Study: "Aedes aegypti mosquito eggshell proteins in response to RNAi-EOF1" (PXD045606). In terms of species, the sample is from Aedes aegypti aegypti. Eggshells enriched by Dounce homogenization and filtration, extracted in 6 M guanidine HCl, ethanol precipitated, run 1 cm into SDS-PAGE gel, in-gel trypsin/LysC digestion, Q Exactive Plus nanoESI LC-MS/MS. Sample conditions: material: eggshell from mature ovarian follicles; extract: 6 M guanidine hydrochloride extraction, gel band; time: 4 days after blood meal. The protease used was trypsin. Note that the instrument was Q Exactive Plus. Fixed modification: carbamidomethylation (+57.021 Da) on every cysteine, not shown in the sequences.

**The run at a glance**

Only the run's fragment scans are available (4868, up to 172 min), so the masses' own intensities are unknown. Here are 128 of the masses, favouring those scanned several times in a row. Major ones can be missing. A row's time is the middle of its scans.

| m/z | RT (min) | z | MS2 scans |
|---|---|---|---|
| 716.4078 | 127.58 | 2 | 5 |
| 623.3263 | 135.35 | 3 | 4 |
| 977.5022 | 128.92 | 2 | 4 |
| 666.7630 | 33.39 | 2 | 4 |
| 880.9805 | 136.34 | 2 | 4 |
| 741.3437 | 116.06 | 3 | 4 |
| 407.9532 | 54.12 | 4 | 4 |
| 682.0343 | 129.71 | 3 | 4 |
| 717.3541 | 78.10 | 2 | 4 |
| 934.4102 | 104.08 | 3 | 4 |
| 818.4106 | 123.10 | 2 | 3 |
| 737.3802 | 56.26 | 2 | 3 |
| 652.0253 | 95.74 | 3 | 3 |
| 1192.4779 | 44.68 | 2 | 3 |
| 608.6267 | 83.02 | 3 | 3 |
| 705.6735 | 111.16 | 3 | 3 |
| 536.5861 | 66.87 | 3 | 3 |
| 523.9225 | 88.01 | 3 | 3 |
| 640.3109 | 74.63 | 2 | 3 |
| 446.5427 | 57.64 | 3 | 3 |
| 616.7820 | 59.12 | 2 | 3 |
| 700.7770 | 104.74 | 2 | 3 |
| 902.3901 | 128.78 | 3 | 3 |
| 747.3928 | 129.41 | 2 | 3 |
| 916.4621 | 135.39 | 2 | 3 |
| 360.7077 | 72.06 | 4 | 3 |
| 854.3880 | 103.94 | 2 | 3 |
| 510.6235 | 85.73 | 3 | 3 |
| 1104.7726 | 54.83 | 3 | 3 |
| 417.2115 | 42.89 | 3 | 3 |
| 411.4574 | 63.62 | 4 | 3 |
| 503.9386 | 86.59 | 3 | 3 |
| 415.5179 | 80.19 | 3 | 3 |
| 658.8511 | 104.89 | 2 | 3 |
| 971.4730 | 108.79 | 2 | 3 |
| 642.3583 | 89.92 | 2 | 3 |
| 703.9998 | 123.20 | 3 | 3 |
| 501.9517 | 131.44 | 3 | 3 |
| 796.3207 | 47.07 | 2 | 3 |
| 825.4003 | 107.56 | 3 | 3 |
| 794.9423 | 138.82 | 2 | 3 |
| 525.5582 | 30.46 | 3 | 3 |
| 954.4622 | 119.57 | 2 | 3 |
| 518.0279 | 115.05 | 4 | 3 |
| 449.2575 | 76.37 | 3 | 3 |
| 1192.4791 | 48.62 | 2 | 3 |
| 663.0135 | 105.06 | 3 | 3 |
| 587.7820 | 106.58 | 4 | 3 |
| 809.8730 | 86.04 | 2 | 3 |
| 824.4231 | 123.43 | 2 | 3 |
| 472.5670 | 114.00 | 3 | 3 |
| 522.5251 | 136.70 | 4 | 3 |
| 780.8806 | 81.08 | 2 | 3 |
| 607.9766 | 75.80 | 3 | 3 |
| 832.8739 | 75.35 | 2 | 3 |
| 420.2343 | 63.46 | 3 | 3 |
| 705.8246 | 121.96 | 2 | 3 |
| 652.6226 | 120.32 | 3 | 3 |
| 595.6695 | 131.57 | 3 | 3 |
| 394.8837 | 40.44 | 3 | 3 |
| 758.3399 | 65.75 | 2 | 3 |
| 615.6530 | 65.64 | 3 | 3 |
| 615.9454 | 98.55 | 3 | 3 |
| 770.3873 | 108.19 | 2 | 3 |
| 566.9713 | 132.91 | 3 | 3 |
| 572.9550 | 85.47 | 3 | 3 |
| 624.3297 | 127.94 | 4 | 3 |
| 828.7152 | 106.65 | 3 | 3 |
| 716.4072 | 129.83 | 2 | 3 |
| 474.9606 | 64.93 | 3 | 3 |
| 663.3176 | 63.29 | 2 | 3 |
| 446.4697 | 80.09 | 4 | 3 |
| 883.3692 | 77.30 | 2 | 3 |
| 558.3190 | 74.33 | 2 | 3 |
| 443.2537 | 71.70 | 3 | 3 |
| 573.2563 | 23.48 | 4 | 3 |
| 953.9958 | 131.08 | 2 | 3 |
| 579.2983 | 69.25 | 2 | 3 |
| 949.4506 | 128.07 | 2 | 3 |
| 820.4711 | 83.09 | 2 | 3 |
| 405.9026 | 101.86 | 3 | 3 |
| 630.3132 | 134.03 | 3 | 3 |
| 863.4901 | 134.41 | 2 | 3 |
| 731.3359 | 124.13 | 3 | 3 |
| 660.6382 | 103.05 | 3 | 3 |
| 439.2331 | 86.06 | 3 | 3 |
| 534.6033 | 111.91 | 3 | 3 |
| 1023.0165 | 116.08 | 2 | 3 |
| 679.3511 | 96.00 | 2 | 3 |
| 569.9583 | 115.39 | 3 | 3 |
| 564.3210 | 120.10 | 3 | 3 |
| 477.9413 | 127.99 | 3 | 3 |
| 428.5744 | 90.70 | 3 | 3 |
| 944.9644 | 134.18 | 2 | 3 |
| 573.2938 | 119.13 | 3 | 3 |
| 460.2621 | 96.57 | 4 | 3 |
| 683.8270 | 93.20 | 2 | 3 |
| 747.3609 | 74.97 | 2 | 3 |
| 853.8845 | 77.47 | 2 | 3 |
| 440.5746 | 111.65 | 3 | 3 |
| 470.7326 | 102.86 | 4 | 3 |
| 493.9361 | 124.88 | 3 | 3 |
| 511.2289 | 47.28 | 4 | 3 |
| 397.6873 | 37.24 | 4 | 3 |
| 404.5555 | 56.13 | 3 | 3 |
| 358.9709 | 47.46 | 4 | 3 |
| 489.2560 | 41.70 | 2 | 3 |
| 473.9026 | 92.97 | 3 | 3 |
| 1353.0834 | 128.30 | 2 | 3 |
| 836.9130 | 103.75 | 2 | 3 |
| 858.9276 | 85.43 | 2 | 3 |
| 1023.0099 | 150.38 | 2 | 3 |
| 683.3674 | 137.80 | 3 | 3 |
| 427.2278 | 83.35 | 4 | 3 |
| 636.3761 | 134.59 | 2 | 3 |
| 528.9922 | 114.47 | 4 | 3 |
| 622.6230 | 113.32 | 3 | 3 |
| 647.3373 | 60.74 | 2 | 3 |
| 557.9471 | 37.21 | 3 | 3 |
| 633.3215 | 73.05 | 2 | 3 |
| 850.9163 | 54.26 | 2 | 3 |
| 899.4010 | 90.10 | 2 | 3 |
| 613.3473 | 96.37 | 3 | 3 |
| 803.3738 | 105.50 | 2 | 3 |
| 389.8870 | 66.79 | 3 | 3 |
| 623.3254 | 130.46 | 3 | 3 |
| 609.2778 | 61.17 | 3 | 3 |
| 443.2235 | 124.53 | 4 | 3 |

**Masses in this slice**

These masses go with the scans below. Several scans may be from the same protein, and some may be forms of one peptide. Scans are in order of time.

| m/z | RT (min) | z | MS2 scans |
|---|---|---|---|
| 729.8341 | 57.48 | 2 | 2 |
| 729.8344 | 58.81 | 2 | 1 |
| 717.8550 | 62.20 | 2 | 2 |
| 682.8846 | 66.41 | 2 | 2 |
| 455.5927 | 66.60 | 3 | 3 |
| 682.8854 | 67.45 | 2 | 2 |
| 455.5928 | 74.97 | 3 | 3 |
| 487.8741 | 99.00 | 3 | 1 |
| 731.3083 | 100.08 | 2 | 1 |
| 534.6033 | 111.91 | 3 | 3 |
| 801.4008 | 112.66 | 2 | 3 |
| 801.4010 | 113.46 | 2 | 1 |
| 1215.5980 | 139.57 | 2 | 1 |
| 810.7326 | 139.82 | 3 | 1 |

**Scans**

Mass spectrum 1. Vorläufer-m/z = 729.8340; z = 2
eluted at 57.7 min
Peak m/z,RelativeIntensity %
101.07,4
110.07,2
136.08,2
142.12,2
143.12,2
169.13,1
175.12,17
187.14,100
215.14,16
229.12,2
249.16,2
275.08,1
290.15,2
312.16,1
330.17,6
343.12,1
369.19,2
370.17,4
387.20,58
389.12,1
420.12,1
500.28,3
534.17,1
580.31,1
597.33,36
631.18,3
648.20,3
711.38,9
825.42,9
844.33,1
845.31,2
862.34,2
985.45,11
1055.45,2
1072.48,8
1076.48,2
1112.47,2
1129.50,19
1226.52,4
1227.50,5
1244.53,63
Annotation: y1 = 175.12 | y2 = 290.15 | y3 = 387.20 | y4 = 500.28 | y5 = 597.33 | y6 = 711.38 | y7 = 825.42 | y8 = 985.45 | y10 = 1129.50 | y11 = 1244.53 | b2 = 215.14 | b3 = 330.17 | b8 = 862.34 | b10 = 1072.48 | y3-H2O = 369.19 | y3-NH3 = 370.17 | y5-NH3 = 580.31 | y10-NH3 = 1112.47 | y11-H2O = 1226.52 | y11-NH3 = 1227.50 | b3-H2O = 312.16 | b8-H2O = 844.33 | b8-NH3 = 845.31 | b10-NH3 = 1055.45 | a2 = 187.14 | internal ID = 229.12 | internal CN = 275.08 | internal CNN = 389.12
Match: TIDGSCNNPLPDR (prob. 99%)

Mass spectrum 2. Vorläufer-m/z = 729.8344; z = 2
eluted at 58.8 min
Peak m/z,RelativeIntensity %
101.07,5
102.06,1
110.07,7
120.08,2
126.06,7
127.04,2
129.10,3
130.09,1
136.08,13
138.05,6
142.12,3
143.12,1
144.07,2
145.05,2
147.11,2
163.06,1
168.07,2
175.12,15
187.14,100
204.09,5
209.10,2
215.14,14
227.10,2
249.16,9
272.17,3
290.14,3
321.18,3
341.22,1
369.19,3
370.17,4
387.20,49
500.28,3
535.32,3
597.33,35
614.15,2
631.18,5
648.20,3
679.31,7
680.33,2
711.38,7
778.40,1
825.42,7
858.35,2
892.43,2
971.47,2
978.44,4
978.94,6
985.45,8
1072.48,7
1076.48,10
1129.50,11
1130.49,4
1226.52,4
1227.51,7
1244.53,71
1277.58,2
The same precursor as scan 1. Recurring here: scan 1's y3, y4, y5, y6, y7, y8, y10 and y11.
Annotation: y1 = 175.12 | y2 = 290.14 | y3 = 387.20 | y4 = 500.28 | y5 = 597.33 | y6 = 711.38 | y7 = 825.42 | y8 = 985.45 | y10 = 1129.50 | y11 = 1244.53 | y12(2+) = 679.31 | b2 = 215.14 | b10 = 1072.48 | y3-H2O = 369.19 | y3-NH3 = 370.17 | y11-H2O = 1226.52 | y11-NH3 = 1227.51 | a2 = 187.14
Match: TIDGSCNNPLPDR (prob. 99%)

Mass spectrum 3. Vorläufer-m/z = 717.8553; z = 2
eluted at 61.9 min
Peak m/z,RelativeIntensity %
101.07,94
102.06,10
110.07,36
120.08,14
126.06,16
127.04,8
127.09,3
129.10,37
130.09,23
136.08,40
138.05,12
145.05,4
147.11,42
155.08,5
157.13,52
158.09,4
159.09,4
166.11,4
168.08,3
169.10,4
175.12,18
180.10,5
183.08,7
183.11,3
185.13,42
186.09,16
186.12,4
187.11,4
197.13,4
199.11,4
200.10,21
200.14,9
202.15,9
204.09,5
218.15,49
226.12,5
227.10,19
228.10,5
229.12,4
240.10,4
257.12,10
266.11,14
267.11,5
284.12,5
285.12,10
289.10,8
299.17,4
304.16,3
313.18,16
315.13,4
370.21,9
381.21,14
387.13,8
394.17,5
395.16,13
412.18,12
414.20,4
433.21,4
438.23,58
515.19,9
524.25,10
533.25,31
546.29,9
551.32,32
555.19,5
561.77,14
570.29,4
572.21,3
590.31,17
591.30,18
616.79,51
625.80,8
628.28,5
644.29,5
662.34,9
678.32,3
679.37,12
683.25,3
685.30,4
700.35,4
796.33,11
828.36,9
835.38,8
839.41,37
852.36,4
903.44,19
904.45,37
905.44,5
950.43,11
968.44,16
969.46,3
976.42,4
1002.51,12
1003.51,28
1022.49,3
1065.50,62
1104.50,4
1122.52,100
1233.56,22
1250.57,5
Annotation: y1 = 147.11 | y2 = 218.15 | y3 = 381.21 | y4 = 438.23 | y5 = 551.32 | y6 = 679.37 | y7 = 839.41 | y8 = 968.44 | y9 = 1065.50 | y9(2+) = 533.25 | y10 = 1122.52 | y10(2+) = 561.77 | y11 = 1250.57 | y11(2+) = 625.80 | b2 = 185.13 | b3 = 313.18 | b4 = 370.21 | y1-H2O = 129.10 | y1-NH3 = 130.09 | y2-H2O = 200.14 | y6-NH3 = 662.34 | y8-H2O = 950.43 | y9-H2O(2+) = 524.25 | y10-H2O = 1104.50 | y11-NH3 = 1233.56 | y11-H2O(2+) = 616.79 | a2 = 157.13 | internal GP-CO = 127.09 | internal GP = 155.08 | internal QG-CO = 158.09 | internal QG = 186.09 | internal PE-CO = 199.11 | internal AQ = 200.10 | internal PE = 227.10 | internal AQG = 257.12 | internal GPE-H2O = 266.11 | internal GPE = 284.12 | internal CQ = 289.10 | internal QLG = 299.17 | internal PEC = 387.13 | internal QGPE = 412.18 | internal PECQ = 515.19 | internal PECQL = 628.28 | internal PECQLG = 685.30 | imm(Q) = 101.07 | imm(E) = 102.06 | imm(Y) = 136.08
Match: LAQGPECQLGYAK (prob. 99%)

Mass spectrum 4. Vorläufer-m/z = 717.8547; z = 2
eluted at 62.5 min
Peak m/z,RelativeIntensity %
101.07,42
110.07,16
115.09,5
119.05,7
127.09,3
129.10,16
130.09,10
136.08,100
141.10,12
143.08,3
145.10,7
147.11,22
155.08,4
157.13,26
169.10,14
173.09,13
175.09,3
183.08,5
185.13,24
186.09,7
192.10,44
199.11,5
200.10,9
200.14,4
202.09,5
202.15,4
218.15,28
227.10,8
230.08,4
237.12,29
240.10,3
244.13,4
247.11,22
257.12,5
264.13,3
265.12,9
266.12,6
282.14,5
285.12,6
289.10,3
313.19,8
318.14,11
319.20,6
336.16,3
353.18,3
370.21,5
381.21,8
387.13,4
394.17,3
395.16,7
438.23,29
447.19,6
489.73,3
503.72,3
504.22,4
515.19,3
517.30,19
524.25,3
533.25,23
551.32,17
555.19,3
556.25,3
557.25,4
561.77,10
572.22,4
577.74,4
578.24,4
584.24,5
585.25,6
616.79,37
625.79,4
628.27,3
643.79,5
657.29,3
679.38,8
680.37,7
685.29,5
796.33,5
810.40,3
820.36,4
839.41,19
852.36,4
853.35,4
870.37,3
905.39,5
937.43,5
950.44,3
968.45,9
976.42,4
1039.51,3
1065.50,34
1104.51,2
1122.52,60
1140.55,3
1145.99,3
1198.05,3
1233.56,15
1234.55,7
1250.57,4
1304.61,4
Same precursor as scan 3. The peaks in common include that scan's y7, y8, y9, y9(2+), y10, y10(2+), y11 and y11(2+).
Annotation: y1 = 147.11 | y2 = 218.15 | y3 = 381.21 | y4 = 438.23 | y5 = 551.32 | y6 = 679.38 | y7 = 839.41 | y8 = 968.45 | y9 = 1065.50 | y9(2+) = 533.25 | y10 = 1122.52 | y10(2+) = 561.77 | y11 = 1250.57 | y11(2+) = 625.79 | b2 = 185.13 | b3 = 313.19 | b4 = 370.21 | y1-H2O = 129.10 | y1-NH3 = 130.09 | y2-H2O = 200.14 | y8-H2O = 950.44 | y9-H2O(2+) = 524.25 | y10-H2O = 1104.51 | y11-NH3 = 1233.56 | y11-H2O(2+) = 616.79 | b4-NH3 = 353.18 | a2 = 157.13 | internal GP-CO = 127.09 | internal GP = 155.08 | internal QG = 186.09 | internal PE-CO = 199.11 | internal AQ = 200.10 | internal PE = 227.10 | internal AQG = 257.12 | internal CQ = 289.10 | internal PEC = 387.13 | internal PECQ = 515.19 | internal PECQL = 628.27 | internal PECQLG = 685.29 | imm(Q) = 101.07 | imm(Y) = 136.08
Match: LAQGPECQLGYAK (prob. 99%)

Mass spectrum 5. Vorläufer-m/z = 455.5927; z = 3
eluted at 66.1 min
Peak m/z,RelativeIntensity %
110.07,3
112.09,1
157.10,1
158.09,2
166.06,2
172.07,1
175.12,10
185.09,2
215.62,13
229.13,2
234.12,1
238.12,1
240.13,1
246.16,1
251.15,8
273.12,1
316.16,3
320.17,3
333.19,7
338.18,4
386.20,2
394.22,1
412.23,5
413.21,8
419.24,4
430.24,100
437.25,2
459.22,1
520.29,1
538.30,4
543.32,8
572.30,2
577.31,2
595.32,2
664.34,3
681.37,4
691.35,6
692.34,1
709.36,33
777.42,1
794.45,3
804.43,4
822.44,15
Annotation: y1 = 175.12 | y2 = 246.16 | y3 = 333.19 | y4 = 430.24 | y4(2+) = 215.62 | y5 = 543.32 | b2 = 251.15 | b3 = 338.18 | b4 = 437.25 | b5 = 538.30 | b6 = 595.32 | b7 = 709.36 | b8 = 822.44 | y1-NH3 = 158.09 | y2-NH3 = 229.13 | y3-NH3 = 316.16 | y4-H2O = 412.23 | y4-NH3 = 413.21 | b3-H2O = 320.17 | b4-H2O = 419.24 | b5-H2O = 520.29 | b6-H2O = 577.31 | b7-H2O = 691.35 | a7 = 681.37 | a8 = 794.45 | internal PS-CO = 157.10 | internal GN = 172.07 | internal PS = 185.09 | internal TGN = 273.12 | internal TGNL = 386.20 | imm(H) = 110.07 | imm(R-NH3) = 112.09
Match: IHSVTGNLLPSAR (prob. 99%)

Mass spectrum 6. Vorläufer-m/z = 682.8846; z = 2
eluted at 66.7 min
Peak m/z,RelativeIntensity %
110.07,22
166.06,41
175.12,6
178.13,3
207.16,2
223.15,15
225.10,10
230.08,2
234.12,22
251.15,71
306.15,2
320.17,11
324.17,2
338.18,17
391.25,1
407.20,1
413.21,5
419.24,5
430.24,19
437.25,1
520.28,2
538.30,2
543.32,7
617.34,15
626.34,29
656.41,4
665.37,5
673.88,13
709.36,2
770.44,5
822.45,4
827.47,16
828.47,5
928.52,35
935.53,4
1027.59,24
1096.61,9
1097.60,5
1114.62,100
Same neutral mass as scan 5, in a different charge state. The peaks in common include that scan's b3, b4, b5, b7, b8, y1, y4 and y5.
Annotation: y1 = 175.12 | y4 = 430.24 | y5 = 543.32 | y6 = 656.41 | y7 = 770.44 | y8 = 827.47 | y9 = 928.52 | y10 = 1027.59 | y11 = 1114.62 | y12(2+) = 626.34 | b2 = 251.15 | b3 = 338.18 | b4 = 437.25 | b5 = 538.30 | b7 = 709.36 | b8 = 822.45 | b9 = 935.53 | y4-NH3 = 413.21 | y11-H2O = 1096.61 | y11-NH3 = 1097.60 | y12-H2O(2+) = 617.34 | b3-H2O = 320.17 | b4-H2O = 419.24 | b5-H2O = 520.28 | a2 = 223.15 | parent-H2O(2+) = 673.88 | internal HS = 225.10 | internal HSV-H2O = 306.15 | internal HSV = 324.17 | imm(H) = 110.07
Match: IHSVTGNLLPSAR (prob. 99%)

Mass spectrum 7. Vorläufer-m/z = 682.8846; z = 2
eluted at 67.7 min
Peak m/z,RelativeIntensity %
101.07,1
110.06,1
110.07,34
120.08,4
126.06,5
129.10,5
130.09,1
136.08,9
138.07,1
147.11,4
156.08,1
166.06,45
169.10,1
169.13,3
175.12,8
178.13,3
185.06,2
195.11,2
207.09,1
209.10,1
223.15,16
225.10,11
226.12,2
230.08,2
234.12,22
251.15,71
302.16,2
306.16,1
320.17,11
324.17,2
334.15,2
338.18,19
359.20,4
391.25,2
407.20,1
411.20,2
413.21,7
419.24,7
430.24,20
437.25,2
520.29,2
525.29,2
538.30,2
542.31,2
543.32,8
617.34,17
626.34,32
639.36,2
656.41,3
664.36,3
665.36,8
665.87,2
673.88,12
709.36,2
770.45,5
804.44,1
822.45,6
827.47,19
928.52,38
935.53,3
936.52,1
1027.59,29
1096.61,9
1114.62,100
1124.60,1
Same precursor as scan 6. The peaks in common include scan 6's y5, y6, y7, y8, y9, y10, y11 and y12(2+).
Annotation: y1 = 175.12 | y4 = 430.24 | y5 = 543.32 | y6 = 656.41 | y7 = 770.45 | y8 = 827.47 | y9 = 928.52 | y10 = 1027.59 | y11 = 1114.62 | y12(2+) = 626.34 | b2 = 251.15 | b3 = 338.18 | b4 = 437.25 | b5 = 538.30 | b7 = 709.36 | b8 = 822.45 | b9 = 935.53 | y4-NH3 = 413.21 | y11-H2O = 1096.61 | y12-H2O(2+) = 617.34 | b3-H2O = 320.17 | b4-H2O = 419.24 | b5-H2O = 520.29 | b8-H2O = 804.44 | a2 = 223.15 | parent-H2O(2+) = 673.88 | internal HS-H2O = 207.09 | internal HS = 225.10 | internal HSV-H2O = 306.16 | internal HSV = 324.17 | imm(H) = 110.07
Match: IHSVTGNLLPSAR (prob. 99%)

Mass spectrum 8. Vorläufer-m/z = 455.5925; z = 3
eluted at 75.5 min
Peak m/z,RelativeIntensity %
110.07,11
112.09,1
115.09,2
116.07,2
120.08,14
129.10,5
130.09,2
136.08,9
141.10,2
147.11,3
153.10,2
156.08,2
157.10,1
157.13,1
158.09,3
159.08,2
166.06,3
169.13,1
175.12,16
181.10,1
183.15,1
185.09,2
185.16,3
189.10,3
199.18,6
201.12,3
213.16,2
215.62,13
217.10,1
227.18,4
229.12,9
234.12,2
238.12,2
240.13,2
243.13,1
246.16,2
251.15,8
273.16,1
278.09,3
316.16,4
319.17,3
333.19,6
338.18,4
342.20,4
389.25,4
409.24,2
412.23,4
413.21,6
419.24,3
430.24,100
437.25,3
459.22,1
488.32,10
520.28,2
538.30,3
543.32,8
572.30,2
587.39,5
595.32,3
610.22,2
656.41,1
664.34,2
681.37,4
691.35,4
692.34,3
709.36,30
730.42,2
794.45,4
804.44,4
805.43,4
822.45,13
The same precursor as scan 5, but 9 min later. The peaks in common include that scan's b7, b8, y1, y2, y3, y4, y4(2+) and y5.
Annotation: y1 = 175.12 | y2 = 246.16 | y3 = 333.19 | y4 = 430.24 | y4(2+) = 215.62 | y5 = 543.32 | y6 = 656.41 | b2 = 251.15 | b3 = 338.18 | b4 = 437.25 | b5 = 538.30 | b6 = 595.32 | b7 = 709.36 | b8 = 822.45 | y1-NH3 = 158.09 | y3-NH3 = 316.16 | y4-H2O = 412.23 | y4-NH3 = 413.21 | b4-H2O = 419.24 | b5-H2O = 520.28 | b7-H2O = 691.35 | b7-NH3 = 692.34 | b8-H2O = 804.44 | a7 = 681.37 | a8 = 794.45 | internal PS-CO = 157.10 | internal TG = 159.08 | internal PS = 185.09 | internal LL-CO = 199.18 | internal VT = 201.12 | internal LL = 227.18 | imm(H) = 110.07 | imm(R-NH3) = 112.09
Match: IHSVTGNLLPSAR (prob. 99%)

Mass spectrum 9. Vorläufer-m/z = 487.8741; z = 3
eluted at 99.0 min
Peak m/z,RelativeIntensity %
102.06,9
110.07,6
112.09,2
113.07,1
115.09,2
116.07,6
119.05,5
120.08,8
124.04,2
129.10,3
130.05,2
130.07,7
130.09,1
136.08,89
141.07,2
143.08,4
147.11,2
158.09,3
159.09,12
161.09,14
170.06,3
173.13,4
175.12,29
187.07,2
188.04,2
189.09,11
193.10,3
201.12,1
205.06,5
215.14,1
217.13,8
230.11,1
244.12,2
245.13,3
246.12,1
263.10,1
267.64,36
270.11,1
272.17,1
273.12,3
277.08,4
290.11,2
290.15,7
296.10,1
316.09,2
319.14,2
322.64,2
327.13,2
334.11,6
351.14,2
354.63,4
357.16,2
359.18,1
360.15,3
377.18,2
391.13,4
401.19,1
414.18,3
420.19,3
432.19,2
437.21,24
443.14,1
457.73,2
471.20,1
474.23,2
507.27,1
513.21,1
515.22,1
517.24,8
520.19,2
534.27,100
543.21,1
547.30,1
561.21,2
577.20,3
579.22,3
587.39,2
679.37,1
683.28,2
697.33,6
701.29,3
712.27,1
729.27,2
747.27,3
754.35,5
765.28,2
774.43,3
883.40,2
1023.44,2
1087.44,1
Annotation: y1 = 175.12 | y2 = 290.15 | y3 = 437.21 | y4 = 534.27 | y4(2+) = 267.64 | y5 = 697.33 | y6 = 754.35 | y7 = 883.40 | b2 = 189.09 | b4 = 432.19 | b5 = 579.22 | b7 = 765.28 | y1-NH3 = 158.09 | y2-NH3 = 273.12 | y3-NH3 = 420.19 | y4-NH3 = 517.24 | b3-H2O = 357.16 | b4-H2O = 414.18 | b5-H2O = 561.21 | b7-CH4SO = 701.29 | b7-H2O = 747.27 | a2 = 161.09 | internal EG = 187.07 | internal GM[Oxidation] = 205.06 | internal PF-CO = 217.13 | internal PF = 245.13 | internal FD = 263.10 | internal M[Oxidation]E = 277.08 | internal GM[Oxidation]E-H2O = 316.09 | internal GM[Oxidation]E = 334.11 | internal PFD = 360.15 | internal GM[Oxidation]EG = 391.13 | internal WGM[Oxidation]E = 520.19 | imm(E) = 102.06 | imm(R-NH3) = 112.09 | imm(F) = 120.08 | imm(Y) = 136.08 | imm(W) = 159.09
Match: TSWGM[Oxidation]EGYPFDR (prob. 99%)

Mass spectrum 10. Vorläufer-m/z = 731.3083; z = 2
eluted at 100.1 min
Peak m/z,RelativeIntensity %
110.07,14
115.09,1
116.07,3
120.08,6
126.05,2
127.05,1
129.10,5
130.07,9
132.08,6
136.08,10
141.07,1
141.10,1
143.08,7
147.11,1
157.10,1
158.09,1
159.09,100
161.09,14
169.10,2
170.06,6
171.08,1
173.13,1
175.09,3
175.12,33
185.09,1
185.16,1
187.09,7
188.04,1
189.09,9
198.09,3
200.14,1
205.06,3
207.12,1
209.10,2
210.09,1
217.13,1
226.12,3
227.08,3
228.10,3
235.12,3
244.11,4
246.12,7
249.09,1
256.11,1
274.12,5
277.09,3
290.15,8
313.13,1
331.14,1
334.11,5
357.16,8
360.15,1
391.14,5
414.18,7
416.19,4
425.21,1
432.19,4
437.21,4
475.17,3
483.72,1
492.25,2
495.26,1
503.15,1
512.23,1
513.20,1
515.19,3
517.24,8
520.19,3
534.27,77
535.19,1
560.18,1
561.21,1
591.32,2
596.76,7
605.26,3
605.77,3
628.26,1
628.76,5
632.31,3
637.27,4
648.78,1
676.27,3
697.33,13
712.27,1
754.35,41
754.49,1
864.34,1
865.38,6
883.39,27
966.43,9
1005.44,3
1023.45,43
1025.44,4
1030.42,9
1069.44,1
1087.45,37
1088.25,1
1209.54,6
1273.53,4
Same neutral mass as scan 9, in a different charge state. Recurring here: that scan's b4, y1, y2, y3, y4, y5, y6 and y7.
Annotation: y1 = 175.12 | y2 = 290.15 | y3 = 437.21 | y4 = 534.27 | y5 = 697.33 | y6 = 754.35 | y7 = 883.39 | y8 = 1030.42 | y9 = 1087.45 | y10 = 1273.53 | y10(2+) = 637.27 | b2 = 189.09 | b4 = 432.19 | y1-NH3 = 158.09 | y4-NH3 = 517.24 | y7-H2O = 865.38 | y8-CH4SO = 966.43 | y9-CH4SO = 1023.45 | y9-H2O = 1069.44 | y10-H2O(2+) = 628.26 | y10-NH3(2+) = 628.76 | b2-H2O = 171.08 | b3-H2O = 357.16 | b4-H2O = 414.18 | b5-H2O = 561.21 | a2 = 161.09 | internal GM[Oxidation] = 205.06 | internal WG = 244.11 | internal SW-CO = 246.12 | internal M[Oxidation]E-CO = 249.09 | internal SW-H2O = 256.11 | internal SW = 274.12 | internal M[Oxidation]E = 277.09 | internal SWG-H2O = 313.13 | internal SWG = 331.14 | internal GM[Oxidation]E = 334.11 | internal PFD = 360.15 | internal WGM[Oxidation] = 391.14 | internal WGM[Oxidation]E = 520.19 | imm(F) = 120.08 | imm(Y) = 136.08 | imm(W) = 159.09
Match: TSWGM[Oxidation]EGYPFDR (prob. 99%)

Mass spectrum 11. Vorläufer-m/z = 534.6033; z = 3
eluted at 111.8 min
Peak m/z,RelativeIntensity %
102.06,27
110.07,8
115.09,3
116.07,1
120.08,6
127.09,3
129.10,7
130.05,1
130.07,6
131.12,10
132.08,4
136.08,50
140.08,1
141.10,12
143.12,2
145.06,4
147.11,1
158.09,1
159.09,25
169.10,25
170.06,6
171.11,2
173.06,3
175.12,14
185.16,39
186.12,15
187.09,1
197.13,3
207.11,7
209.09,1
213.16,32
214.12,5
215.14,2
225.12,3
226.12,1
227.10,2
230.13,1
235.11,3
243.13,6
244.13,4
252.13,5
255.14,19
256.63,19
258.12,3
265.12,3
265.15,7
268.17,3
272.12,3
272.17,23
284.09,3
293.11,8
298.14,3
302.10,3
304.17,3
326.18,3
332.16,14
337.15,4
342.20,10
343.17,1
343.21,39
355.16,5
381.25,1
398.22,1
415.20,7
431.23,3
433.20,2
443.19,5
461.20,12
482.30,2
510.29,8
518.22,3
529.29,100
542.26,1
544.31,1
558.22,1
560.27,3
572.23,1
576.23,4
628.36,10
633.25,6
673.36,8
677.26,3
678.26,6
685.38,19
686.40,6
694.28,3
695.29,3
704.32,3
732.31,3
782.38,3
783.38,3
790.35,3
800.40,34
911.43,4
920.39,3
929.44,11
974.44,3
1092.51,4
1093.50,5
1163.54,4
Annotation: y1 = 175.12 | y2 = 272.17 | y3 = 343.21 | y4 = 529.29 | y4(2+) = 265.15 | y5 = 628.36 | y6 = 685.38 | y7 = 800.40 | y8 = 929.44 | y9 = 1092.51 | y10 = 1163.54 | b2 = 213.16 | b3 = 342.20 | b5 = 510.29 | b6 = 673.36 | b9 = 974.44 | y1-NH3 = 158.09 | y2-NH3 = 255.14 | y3-NH3 = 326.18 | y4-NH3(2+) = 256.63 | y7-NH3 = 783.38 | y8-H2O = 911.43 | a2 = 185.16 | internal PA-CO = 141.10 | internal DG-CO = 145.06 | internal PA = 169.10 | internal DG = 173.06 | internal AY-CO = 207.11 | internal EP-H2O = 209.09 | internal LE-CO = 215.14 | internal LE-H2O = 225.12 | internal EP = 227.10 | internal WA-CO = 230.13 | internal AY = 235.11 | internal LE = 243.13 | internal WA = 258.12 | internal YE-CO = 265.12 | internal DGV = 272.12 | internal EDG-H2O = 284.09 | internal YE = 293.11 | internal EPA = 298.14 | internal EDG = 302.10 | internal PAY = 332.16 | internal EPAY = 461.20 | internal PAYED = 576.23 | internal PAYEDG = 633.25 | imm(E) = 102.06 | imm(Y) = 136.08 | imm(W) = 159.09 | y9 M+1 = 1093.50
Match: VLEPAYEDGVWAPR (prob. 99%)

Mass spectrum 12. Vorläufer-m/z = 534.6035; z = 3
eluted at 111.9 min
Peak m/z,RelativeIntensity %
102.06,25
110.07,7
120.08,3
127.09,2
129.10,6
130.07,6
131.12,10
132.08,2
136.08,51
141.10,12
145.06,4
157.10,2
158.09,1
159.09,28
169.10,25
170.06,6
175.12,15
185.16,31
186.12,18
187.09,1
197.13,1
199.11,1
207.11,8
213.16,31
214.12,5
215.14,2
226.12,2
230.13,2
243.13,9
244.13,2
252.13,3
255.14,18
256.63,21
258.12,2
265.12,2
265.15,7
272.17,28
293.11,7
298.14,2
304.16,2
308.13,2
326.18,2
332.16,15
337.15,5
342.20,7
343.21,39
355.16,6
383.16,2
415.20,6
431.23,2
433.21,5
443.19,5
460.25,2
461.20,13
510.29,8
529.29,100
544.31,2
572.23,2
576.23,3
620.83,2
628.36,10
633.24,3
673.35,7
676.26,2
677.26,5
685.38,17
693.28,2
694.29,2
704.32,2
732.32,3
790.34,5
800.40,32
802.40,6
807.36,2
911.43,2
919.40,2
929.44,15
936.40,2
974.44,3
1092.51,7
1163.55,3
The same precursor as scan 11 and at about the same time. Shared peaks include that scan's y4, y4(2+), y5, y6, y7, y8, y9 and y10.
Annotation: y1 = 175.12 | y2 = 272.17 | y3 = 343.21 | y4 = 529.29 | y4(2+) = 265.15 | y5 = 628.36 | y6 = 685.38 | y7 = 800.40 | y8 = 929.44 | y9 = 1092.51 | y10 = 1163.55 | b2 = 213.16 | b3 = 342.20 | b5 = 510.29 | b6 = 673.35 | b7 = 802.40 | b9 = 974.44 | y1-NH3 = 158.09 | y2-NH3 = 255.14 | y3-NH3 = 326.18 | y4-NH3(2+) = 256.63 | y8-H2O = 911.43 | a2 = 185.16 | internal GV-CO = 129.10 | internal PA-CO = 141.10 | internal GV = 157.10 | internal PA = 169.10 | internal LE-CO = 215.14 | internal WA-CO = 230.13 | internal LE = 243.13 | internal WA = 258.12 | internal YE-CO = 265.12 | internal YE = 293.11 | internal EPA = 298.14 | internal PAY = 332.16 | internal EPAY = 461.20 | internal PAYED = 576.23 | imm(E) = 102.06 | imm(Y) = 136.08 | imm(W) = 159.09
Match: VLEPAYEDGVWAPR (prob. 99%)

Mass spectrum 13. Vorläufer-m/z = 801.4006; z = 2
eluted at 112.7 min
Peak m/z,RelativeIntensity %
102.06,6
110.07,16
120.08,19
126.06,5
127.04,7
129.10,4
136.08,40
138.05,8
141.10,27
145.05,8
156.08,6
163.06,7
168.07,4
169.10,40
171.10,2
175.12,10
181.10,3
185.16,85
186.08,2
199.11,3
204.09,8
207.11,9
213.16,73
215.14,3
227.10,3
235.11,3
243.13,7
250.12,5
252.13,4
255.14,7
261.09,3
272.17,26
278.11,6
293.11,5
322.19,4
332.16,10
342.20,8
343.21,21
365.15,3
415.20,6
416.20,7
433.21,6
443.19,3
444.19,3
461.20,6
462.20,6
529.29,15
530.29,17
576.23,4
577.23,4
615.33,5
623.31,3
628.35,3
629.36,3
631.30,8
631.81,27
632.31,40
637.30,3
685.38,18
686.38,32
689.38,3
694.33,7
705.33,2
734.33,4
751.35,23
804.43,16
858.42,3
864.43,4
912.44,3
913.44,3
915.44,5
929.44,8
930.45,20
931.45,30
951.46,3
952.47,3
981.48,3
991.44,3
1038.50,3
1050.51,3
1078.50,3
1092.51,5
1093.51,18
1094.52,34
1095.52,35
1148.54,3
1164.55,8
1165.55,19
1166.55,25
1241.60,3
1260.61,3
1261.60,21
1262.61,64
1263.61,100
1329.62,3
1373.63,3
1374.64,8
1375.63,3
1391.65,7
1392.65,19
The same neutral mass as scan 11, at another charge. The peaks in common include scan 11's y1, y2, y3, y4, y5, y6, y8 and y9.
Annotation: y1 = 175.12 | y2 = 272.17 | y3 = 343.21 | y4 = 529.29 | y5 = 628.35 | y6 = 685.38 | y8 = 929.44 | y9 = 1092.51 | y11 = 1260.61 | b2 = 213.16 | b3 = 342.20 | y2-NH3 = 255.14 | a2 = 185.16 | internal PAY = 332.16 | internal EPAY = 461.20 | internal PAYED = 576.23 | imm(E) = 102.06 | imm(Y) = 136.08
Match: VLEPAYEDGVWAPR (prob. 99%)

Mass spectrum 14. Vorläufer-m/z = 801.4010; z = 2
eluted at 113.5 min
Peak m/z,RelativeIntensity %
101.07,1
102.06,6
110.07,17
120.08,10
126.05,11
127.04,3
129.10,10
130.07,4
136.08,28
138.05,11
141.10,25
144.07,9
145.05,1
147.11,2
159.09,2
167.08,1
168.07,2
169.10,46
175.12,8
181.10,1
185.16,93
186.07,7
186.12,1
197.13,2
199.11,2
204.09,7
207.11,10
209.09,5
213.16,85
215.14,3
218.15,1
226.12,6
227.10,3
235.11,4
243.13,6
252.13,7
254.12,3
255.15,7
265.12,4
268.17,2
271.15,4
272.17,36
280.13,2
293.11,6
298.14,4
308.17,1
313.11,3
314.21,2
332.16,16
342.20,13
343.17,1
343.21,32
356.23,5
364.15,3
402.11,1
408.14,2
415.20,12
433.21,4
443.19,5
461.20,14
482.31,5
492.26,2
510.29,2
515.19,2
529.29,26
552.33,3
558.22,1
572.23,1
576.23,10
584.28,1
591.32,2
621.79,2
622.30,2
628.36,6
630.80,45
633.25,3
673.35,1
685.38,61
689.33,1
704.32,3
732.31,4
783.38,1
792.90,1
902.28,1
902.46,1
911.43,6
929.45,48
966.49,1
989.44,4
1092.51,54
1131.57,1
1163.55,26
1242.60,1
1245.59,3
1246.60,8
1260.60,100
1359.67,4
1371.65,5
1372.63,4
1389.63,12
The same neutral mass as scan 11, at another charge, but 2 min later. Recurring here: that scan's y2, y3, y4, y5, y6, y8, y9 and y10.
Annotation: y1 = 175.12 | y2 = 272.17 | y3 = 343.21 | y4 = 529.29 | y5 = 628.36 | y6 = 685.38 | y8 = 929.45 | y9 = 1092.51 | y10 = 1163.55 | y11 = 1260.60 | y11(2+) = 630.80 | y12 = 1389.63 | b2 = 213.16 | b3 = 342.20 | b5 = 510.29 | b6 = 673.35 | y2-NH3 = 255.15 | y7-NH3 = 783.38 | y8-H2O = 911.43 | y11-H2O(2+) = 621.79 | y12-NH3 = 1372.63 | a2 = 185.16 | a3 = 314.21 | internal PA-CO = 141.10 | internal PA = 169.10 | internal EP-CO = 199.11 | internal AY-CO = 207.11 | internal EP-H2O = 209.09 | internal LE-CO = 215.14 | internal EP = 227.10 | internal AY = 235.11 | internal LE = 243.13 | internal YE-CO = 265.12 | internal EPA-H2O = 280.13 | internal YE = 293.11 | internal EPA = 298.14 | internal PAY = 332.16 | internal AYE = 364.15 | internal YED = 408.14 | internal EPAY = 461.20 | internal PAYED = 576.23 | internal PAYEDG = 633.25 | imm(E) = 102.06 | imm(Y) = 136.08 | imm(W) = 159.09 | y11-H2O(2+) M+1 = 622.30
Match: VLEPAYEDGVWAPR (prob. 99%)

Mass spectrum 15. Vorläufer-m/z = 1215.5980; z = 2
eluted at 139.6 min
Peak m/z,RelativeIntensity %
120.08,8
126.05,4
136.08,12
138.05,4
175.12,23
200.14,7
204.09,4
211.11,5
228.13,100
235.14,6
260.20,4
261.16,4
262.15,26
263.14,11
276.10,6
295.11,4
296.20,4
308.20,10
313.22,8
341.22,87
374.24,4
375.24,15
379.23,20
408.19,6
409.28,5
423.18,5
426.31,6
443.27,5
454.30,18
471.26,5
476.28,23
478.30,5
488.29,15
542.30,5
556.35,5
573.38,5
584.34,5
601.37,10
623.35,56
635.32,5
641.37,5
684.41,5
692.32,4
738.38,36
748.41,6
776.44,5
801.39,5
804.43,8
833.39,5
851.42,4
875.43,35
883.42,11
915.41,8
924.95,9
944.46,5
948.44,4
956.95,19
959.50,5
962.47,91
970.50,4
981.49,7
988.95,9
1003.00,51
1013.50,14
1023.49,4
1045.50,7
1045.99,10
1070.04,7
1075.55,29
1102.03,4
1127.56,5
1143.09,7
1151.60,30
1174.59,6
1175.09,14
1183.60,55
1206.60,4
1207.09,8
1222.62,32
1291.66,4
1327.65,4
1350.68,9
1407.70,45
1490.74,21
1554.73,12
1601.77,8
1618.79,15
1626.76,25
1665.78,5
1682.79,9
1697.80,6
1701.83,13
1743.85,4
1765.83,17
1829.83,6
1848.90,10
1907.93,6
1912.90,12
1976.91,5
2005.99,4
Annotation: y1 = 175.12 | y2 = 262.15 | y3 = 375.24 | y4 = 476.28 | y5 = 623.35 | y6 = 738.38 | y7 = 875.43 | y8 = 962.47 | y9 = 1075.55 | y10 = 1222.62 | y11 = 1350.68 | y12 = 1407.70 | y13 = 1554.73 | y14 = 1682.79 | y15 = 1829.83 | y15(2+) = 915.41 | y16 = 1976.91 | y16(2+) = 988.95 | y17(2+) = 1045.50 | y18(2+) = 1102.03 | b2 = 228.13 | b3 = 341.22 | b4 = 454.30 | b5 = 601.37 | b6 = 748.41 | b8 = 1023.49 | y8-H2O = 944.46 | y13-CH4SO = 1490.74 | y14-CH4SO = 1618.79 | y14-NH3(2+) = 833.39 | y15-CH4SO = 1765.83 | y15-CH4SO(2+) = 883.42 | y16-CH4SO = 1912.90 | y16-CH4SO(2+) = 956.95 | y17-CH4SO(2+) = 1013.50 | y18-CH4SO(2+) = 1070.04 | b2-NH3 = 211.11 | b5-NH3 = 584.34 | b6-CH4SO = 684.41 | b8-CH4SO = 959.50 | b15-CH4SO = 1743.85 | a2 = 200.14 | a3 = 313.22 | a4 = 426.31 | a5 = 573.38 | parent-CH4SO(2+) = 1183.60 | parent-H2O(2+) = 1206.60 | parent-NH3(2+) = 1207.09 | internal LF = 261.16 | internal M[Oxidation]Q = 276.10 | internal FM[Oxidation] = 295.11 | internal ILF = 374.24 | internal LFM[Oxidation] = 408.19 | internal NILF = 488.29 | imm(F) = 120.08 | y17(2+) M+1 = 1045.99
Match: LNILFM[Oxidation]QM[Oxidation]GQFISHDFTLSR (prob. 99%)

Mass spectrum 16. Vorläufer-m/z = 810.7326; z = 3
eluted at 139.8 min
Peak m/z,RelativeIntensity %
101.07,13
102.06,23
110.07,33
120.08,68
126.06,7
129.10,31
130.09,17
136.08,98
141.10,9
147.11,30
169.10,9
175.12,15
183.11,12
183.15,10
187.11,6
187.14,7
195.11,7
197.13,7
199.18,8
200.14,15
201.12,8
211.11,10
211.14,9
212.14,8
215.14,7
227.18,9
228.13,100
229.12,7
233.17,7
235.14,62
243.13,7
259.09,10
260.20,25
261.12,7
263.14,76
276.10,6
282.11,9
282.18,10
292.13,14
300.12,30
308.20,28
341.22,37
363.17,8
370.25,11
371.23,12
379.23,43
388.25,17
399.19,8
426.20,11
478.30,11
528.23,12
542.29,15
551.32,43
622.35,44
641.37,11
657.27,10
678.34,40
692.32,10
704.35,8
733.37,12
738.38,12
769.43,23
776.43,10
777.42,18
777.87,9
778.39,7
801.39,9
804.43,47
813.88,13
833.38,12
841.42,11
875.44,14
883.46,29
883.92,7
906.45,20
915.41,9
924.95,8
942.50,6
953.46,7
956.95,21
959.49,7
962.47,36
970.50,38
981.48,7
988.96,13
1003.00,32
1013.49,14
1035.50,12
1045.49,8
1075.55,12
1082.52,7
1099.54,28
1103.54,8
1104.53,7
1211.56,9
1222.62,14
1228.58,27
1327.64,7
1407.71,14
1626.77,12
The same neutral mass as scan 15, in a different charge state and at about the same time. The peaks in common include that scan's y7, y8, y9, y10, y12, y15(2+), y16(2+) and y17(2+).
Annotation: y1 = 175.12 | y6 = 738.38 | y7 = 875.44 | y8 = 962.47 | y9 = 1075.55 | y10 = 1222.62 | y12 = 1407.71 | y12(2+) = 704.35 | y13(2+) = 777.87 | y15(2+) = 915.41 | y16(2+) = 988.96 | y17(2+) = 1045.49 | b2 = 228.13 | b3 = 341.22 | y14-NH3(2+) = 833.38 | y16-CH4SO(2+) = 956.95 | y17-CH4SO(2+) = 1013.49 | b2-NH3 = 211.11 | a2 = 200.14 | imm(Q) = 101.07 | imm(H) = 110.07 | imm(F) = 120.08
Match: LNILFM[Oxidation]QM[Oxidation]GQFISHDFTLSR (prob. 99%)

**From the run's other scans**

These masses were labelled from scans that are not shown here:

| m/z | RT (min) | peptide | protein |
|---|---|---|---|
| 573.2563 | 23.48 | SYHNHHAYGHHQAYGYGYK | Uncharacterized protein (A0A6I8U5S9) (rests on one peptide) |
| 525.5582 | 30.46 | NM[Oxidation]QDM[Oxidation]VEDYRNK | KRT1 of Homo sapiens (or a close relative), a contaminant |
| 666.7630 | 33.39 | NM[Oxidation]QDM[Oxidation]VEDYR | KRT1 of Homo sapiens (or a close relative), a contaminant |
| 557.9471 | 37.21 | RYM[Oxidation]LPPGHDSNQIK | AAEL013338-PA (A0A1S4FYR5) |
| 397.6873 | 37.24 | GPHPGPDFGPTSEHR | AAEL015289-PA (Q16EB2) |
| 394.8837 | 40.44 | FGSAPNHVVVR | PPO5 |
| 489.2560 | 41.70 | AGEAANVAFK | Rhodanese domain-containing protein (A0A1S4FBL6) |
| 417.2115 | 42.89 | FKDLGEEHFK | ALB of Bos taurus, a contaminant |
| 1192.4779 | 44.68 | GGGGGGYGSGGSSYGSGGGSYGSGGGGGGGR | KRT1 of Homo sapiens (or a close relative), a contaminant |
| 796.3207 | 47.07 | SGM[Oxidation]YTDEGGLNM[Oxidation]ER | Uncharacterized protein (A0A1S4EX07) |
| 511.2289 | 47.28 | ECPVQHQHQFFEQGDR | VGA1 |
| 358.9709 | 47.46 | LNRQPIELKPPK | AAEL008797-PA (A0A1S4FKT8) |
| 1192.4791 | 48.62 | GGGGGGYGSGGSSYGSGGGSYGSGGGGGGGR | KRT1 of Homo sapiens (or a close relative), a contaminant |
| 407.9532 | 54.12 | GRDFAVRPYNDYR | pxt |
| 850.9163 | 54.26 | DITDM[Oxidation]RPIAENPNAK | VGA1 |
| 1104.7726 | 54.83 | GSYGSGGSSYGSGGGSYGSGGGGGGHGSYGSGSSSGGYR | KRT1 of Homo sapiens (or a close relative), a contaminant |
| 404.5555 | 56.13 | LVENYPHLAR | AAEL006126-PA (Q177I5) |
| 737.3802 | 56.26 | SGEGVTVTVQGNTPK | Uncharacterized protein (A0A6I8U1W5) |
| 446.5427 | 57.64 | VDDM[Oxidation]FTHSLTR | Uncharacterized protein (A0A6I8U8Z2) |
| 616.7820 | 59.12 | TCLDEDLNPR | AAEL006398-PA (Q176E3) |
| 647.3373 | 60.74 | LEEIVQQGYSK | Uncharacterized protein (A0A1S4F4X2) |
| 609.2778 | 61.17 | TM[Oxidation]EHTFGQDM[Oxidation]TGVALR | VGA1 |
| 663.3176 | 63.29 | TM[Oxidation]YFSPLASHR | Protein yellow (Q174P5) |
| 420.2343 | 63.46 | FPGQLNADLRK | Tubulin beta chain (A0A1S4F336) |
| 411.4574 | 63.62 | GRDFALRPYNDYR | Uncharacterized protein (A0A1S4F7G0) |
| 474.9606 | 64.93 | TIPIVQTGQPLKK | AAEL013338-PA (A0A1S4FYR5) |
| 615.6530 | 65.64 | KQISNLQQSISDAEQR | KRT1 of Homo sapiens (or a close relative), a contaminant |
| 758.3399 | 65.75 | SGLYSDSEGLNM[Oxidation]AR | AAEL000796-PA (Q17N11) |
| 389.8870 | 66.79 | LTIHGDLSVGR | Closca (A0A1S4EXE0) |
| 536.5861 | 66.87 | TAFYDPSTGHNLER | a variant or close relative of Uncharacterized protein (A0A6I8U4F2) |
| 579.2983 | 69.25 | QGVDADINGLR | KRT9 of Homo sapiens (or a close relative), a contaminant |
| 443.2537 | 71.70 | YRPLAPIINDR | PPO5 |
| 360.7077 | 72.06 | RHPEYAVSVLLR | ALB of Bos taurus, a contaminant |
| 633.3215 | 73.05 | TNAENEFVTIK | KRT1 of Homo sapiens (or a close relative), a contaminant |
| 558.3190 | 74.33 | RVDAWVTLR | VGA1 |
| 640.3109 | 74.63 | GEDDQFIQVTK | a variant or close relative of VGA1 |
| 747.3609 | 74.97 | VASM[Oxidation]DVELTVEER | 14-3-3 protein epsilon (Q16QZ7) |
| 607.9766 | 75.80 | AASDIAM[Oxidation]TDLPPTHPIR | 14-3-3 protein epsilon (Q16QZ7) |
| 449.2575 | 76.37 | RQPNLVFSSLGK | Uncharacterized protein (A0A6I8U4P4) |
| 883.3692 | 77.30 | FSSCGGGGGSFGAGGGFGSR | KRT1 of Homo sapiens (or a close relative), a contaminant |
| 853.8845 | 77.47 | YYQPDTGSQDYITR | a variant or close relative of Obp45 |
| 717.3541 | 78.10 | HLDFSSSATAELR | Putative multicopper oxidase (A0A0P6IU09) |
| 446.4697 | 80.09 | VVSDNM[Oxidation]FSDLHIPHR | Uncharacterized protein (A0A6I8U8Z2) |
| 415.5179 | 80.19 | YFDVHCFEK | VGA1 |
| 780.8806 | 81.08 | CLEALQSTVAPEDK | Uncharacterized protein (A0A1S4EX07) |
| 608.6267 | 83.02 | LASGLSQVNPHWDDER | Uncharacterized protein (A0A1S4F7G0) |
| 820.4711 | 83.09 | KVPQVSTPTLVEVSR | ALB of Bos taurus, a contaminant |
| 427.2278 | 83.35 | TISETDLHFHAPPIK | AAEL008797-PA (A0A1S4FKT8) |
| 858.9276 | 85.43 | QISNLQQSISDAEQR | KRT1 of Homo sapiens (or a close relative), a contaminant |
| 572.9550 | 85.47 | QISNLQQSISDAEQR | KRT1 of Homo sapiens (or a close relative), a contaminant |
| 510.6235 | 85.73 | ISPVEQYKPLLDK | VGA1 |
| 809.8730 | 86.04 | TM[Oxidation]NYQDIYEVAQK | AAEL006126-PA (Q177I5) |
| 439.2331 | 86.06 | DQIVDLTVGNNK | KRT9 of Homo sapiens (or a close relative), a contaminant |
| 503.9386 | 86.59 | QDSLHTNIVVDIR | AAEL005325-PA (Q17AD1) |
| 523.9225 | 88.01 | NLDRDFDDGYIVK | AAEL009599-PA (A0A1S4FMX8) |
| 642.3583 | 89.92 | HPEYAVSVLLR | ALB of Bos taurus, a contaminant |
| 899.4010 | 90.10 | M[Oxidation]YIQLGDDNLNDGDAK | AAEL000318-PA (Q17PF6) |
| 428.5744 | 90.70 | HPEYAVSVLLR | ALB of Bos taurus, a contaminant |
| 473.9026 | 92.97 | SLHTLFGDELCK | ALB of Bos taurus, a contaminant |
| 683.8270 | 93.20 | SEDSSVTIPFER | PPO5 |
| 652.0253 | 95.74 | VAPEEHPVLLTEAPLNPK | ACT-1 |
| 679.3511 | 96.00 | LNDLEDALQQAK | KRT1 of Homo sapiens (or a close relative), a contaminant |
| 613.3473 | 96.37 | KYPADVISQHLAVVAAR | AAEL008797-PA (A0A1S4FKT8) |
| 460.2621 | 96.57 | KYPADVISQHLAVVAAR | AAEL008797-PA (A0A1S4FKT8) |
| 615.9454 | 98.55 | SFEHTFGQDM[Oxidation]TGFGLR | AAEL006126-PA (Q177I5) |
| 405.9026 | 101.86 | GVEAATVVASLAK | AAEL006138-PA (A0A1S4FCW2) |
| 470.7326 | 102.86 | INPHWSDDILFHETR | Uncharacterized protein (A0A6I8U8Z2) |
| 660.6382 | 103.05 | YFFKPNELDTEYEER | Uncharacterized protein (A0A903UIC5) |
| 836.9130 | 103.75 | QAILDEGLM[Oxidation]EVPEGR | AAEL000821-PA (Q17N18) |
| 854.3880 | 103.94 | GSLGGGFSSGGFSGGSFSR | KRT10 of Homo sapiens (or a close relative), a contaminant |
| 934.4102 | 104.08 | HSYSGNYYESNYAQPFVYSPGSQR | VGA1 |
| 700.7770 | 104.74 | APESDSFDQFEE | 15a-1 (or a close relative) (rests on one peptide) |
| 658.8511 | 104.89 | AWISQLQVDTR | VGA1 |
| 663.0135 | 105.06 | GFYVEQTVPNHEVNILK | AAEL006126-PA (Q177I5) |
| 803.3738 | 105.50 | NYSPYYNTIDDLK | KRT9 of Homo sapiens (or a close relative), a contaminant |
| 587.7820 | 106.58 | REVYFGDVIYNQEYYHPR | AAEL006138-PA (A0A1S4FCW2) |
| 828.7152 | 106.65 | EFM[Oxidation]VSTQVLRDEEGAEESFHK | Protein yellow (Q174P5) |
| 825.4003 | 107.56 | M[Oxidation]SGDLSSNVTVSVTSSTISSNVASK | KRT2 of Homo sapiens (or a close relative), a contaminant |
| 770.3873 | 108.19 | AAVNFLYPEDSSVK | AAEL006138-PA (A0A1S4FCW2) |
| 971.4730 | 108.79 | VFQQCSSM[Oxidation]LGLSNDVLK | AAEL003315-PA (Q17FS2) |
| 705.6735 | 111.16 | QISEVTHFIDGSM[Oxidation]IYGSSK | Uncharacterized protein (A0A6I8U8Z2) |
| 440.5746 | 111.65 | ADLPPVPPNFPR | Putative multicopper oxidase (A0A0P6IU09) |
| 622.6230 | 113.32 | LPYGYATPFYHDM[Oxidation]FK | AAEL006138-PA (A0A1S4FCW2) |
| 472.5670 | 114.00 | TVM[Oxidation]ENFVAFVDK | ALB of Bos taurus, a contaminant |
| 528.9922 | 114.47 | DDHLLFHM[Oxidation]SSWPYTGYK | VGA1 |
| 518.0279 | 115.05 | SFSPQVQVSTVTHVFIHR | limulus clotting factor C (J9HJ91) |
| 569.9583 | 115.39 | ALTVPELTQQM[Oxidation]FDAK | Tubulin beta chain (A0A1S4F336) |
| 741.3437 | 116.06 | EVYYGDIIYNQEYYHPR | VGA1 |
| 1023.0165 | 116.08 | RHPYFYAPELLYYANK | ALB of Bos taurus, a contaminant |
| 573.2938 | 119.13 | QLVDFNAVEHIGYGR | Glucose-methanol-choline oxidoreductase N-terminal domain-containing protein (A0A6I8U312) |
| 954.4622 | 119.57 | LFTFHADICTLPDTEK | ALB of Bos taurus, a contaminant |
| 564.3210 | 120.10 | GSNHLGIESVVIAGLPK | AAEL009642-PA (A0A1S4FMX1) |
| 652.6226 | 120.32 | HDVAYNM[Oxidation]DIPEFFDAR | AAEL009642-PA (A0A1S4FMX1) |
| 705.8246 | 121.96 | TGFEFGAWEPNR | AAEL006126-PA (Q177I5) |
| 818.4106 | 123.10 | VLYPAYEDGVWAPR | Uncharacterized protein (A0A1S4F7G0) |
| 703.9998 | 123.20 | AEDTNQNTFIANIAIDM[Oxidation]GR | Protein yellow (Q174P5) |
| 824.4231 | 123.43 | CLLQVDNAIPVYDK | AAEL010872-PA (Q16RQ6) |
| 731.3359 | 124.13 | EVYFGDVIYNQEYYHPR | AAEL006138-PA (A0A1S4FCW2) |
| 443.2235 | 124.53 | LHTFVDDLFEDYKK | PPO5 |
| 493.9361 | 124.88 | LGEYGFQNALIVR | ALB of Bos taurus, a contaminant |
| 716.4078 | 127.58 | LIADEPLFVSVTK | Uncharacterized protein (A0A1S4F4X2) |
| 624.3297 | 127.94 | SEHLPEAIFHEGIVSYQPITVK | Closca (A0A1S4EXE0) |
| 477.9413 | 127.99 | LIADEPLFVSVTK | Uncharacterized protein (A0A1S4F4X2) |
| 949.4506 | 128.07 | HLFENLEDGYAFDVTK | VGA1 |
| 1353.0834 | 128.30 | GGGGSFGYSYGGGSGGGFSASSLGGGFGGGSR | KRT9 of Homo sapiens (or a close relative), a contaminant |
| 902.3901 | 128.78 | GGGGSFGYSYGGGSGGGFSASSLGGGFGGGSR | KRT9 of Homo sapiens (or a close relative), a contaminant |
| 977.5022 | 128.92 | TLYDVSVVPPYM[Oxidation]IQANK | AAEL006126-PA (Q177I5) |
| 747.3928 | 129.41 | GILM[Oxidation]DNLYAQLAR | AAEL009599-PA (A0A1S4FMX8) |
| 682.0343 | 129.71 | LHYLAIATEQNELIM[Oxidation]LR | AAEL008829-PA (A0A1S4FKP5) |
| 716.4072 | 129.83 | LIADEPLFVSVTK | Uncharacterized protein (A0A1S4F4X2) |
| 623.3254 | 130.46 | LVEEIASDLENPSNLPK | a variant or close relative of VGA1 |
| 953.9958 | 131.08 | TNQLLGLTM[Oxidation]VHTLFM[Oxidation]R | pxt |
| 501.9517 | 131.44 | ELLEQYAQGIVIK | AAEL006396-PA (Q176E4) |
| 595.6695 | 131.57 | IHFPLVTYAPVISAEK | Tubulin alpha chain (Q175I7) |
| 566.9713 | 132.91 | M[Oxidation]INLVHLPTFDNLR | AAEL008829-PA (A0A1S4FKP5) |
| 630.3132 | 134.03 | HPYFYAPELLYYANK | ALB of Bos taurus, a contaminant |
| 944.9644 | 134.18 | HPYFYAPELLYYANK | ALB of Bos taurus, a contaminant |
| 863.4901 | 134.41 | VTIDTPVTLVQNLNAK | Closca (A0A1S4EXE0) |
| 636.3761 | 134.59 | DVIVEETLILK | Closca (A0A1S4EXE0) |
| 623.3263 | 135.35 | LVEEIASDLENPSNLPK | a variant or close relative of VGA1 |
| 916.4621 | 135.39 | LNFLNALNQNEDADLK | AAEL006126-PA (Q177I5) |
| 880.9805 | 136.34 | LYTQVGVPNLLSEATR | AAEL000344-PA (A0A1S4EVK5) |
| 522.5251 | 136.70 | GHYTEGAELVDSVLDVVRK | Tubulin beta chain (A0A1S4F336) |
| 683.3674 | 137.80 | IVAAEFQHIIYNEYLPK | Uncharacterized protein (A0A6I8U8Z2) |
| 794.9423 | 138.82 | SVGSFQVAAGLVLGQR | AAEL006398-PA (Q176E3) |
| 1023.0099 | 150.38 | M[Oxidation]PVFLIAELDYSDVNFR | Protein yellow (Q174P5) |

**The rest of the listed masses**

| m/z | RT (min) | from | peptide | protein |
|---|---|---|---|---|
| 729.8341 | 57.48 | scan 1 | TIDGSCNNPLPDR | pxt |
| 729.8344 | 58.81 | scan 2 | TIDGSCNNPLPDR | pxt |
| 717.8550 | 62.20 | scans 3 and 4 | LAQGPECQLGYAK | pxt |
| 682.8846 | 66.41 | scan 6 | IHSVTGNLLPSAR | pxt |
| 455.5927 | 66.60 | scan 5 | IHSVTGNLLPSAR | pxt |
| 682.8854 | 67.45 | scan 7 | IHSVTGNLLPSAR | pxt |
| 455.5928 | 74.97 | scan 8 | IHSVTGNLLPSAR | pxt |
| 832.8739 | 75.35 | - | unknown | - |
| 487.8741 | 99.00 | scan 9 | TSWGM[Oxidation]EGYPFDR | pxt |
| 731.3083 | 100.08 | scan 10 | TSWGM[Oxidation]EGYPFDR | pxt |
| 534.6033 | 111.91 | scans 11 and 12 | VLEPAYEDGVWAPR | pxt |
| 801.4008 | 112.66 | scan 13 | VLEPAYEDGVWAPR | pxt |
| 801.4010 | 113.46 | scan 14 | VLEPAYEDGVWAPR | pxt |
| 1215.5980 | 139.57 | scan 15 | LNILFM[Oxidation]QM[Oxidation]GQFISHDFTLSR | pxt |
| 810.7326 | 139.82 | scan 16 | LNILFM[Oxidation]QM[Oxidation]GQFISHDFTLSR | pxt |

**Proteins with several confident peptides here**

- Scans 1, 2, 3, 4, 5, 6, 7, 8, 9, 10, 11, 12, 13, 14, 15 and 16: 6 peptides of Chorion peroxidase (pxt, P82600). These scans cover residues 224-275, 292-311 and 368-380 of its 790 residues.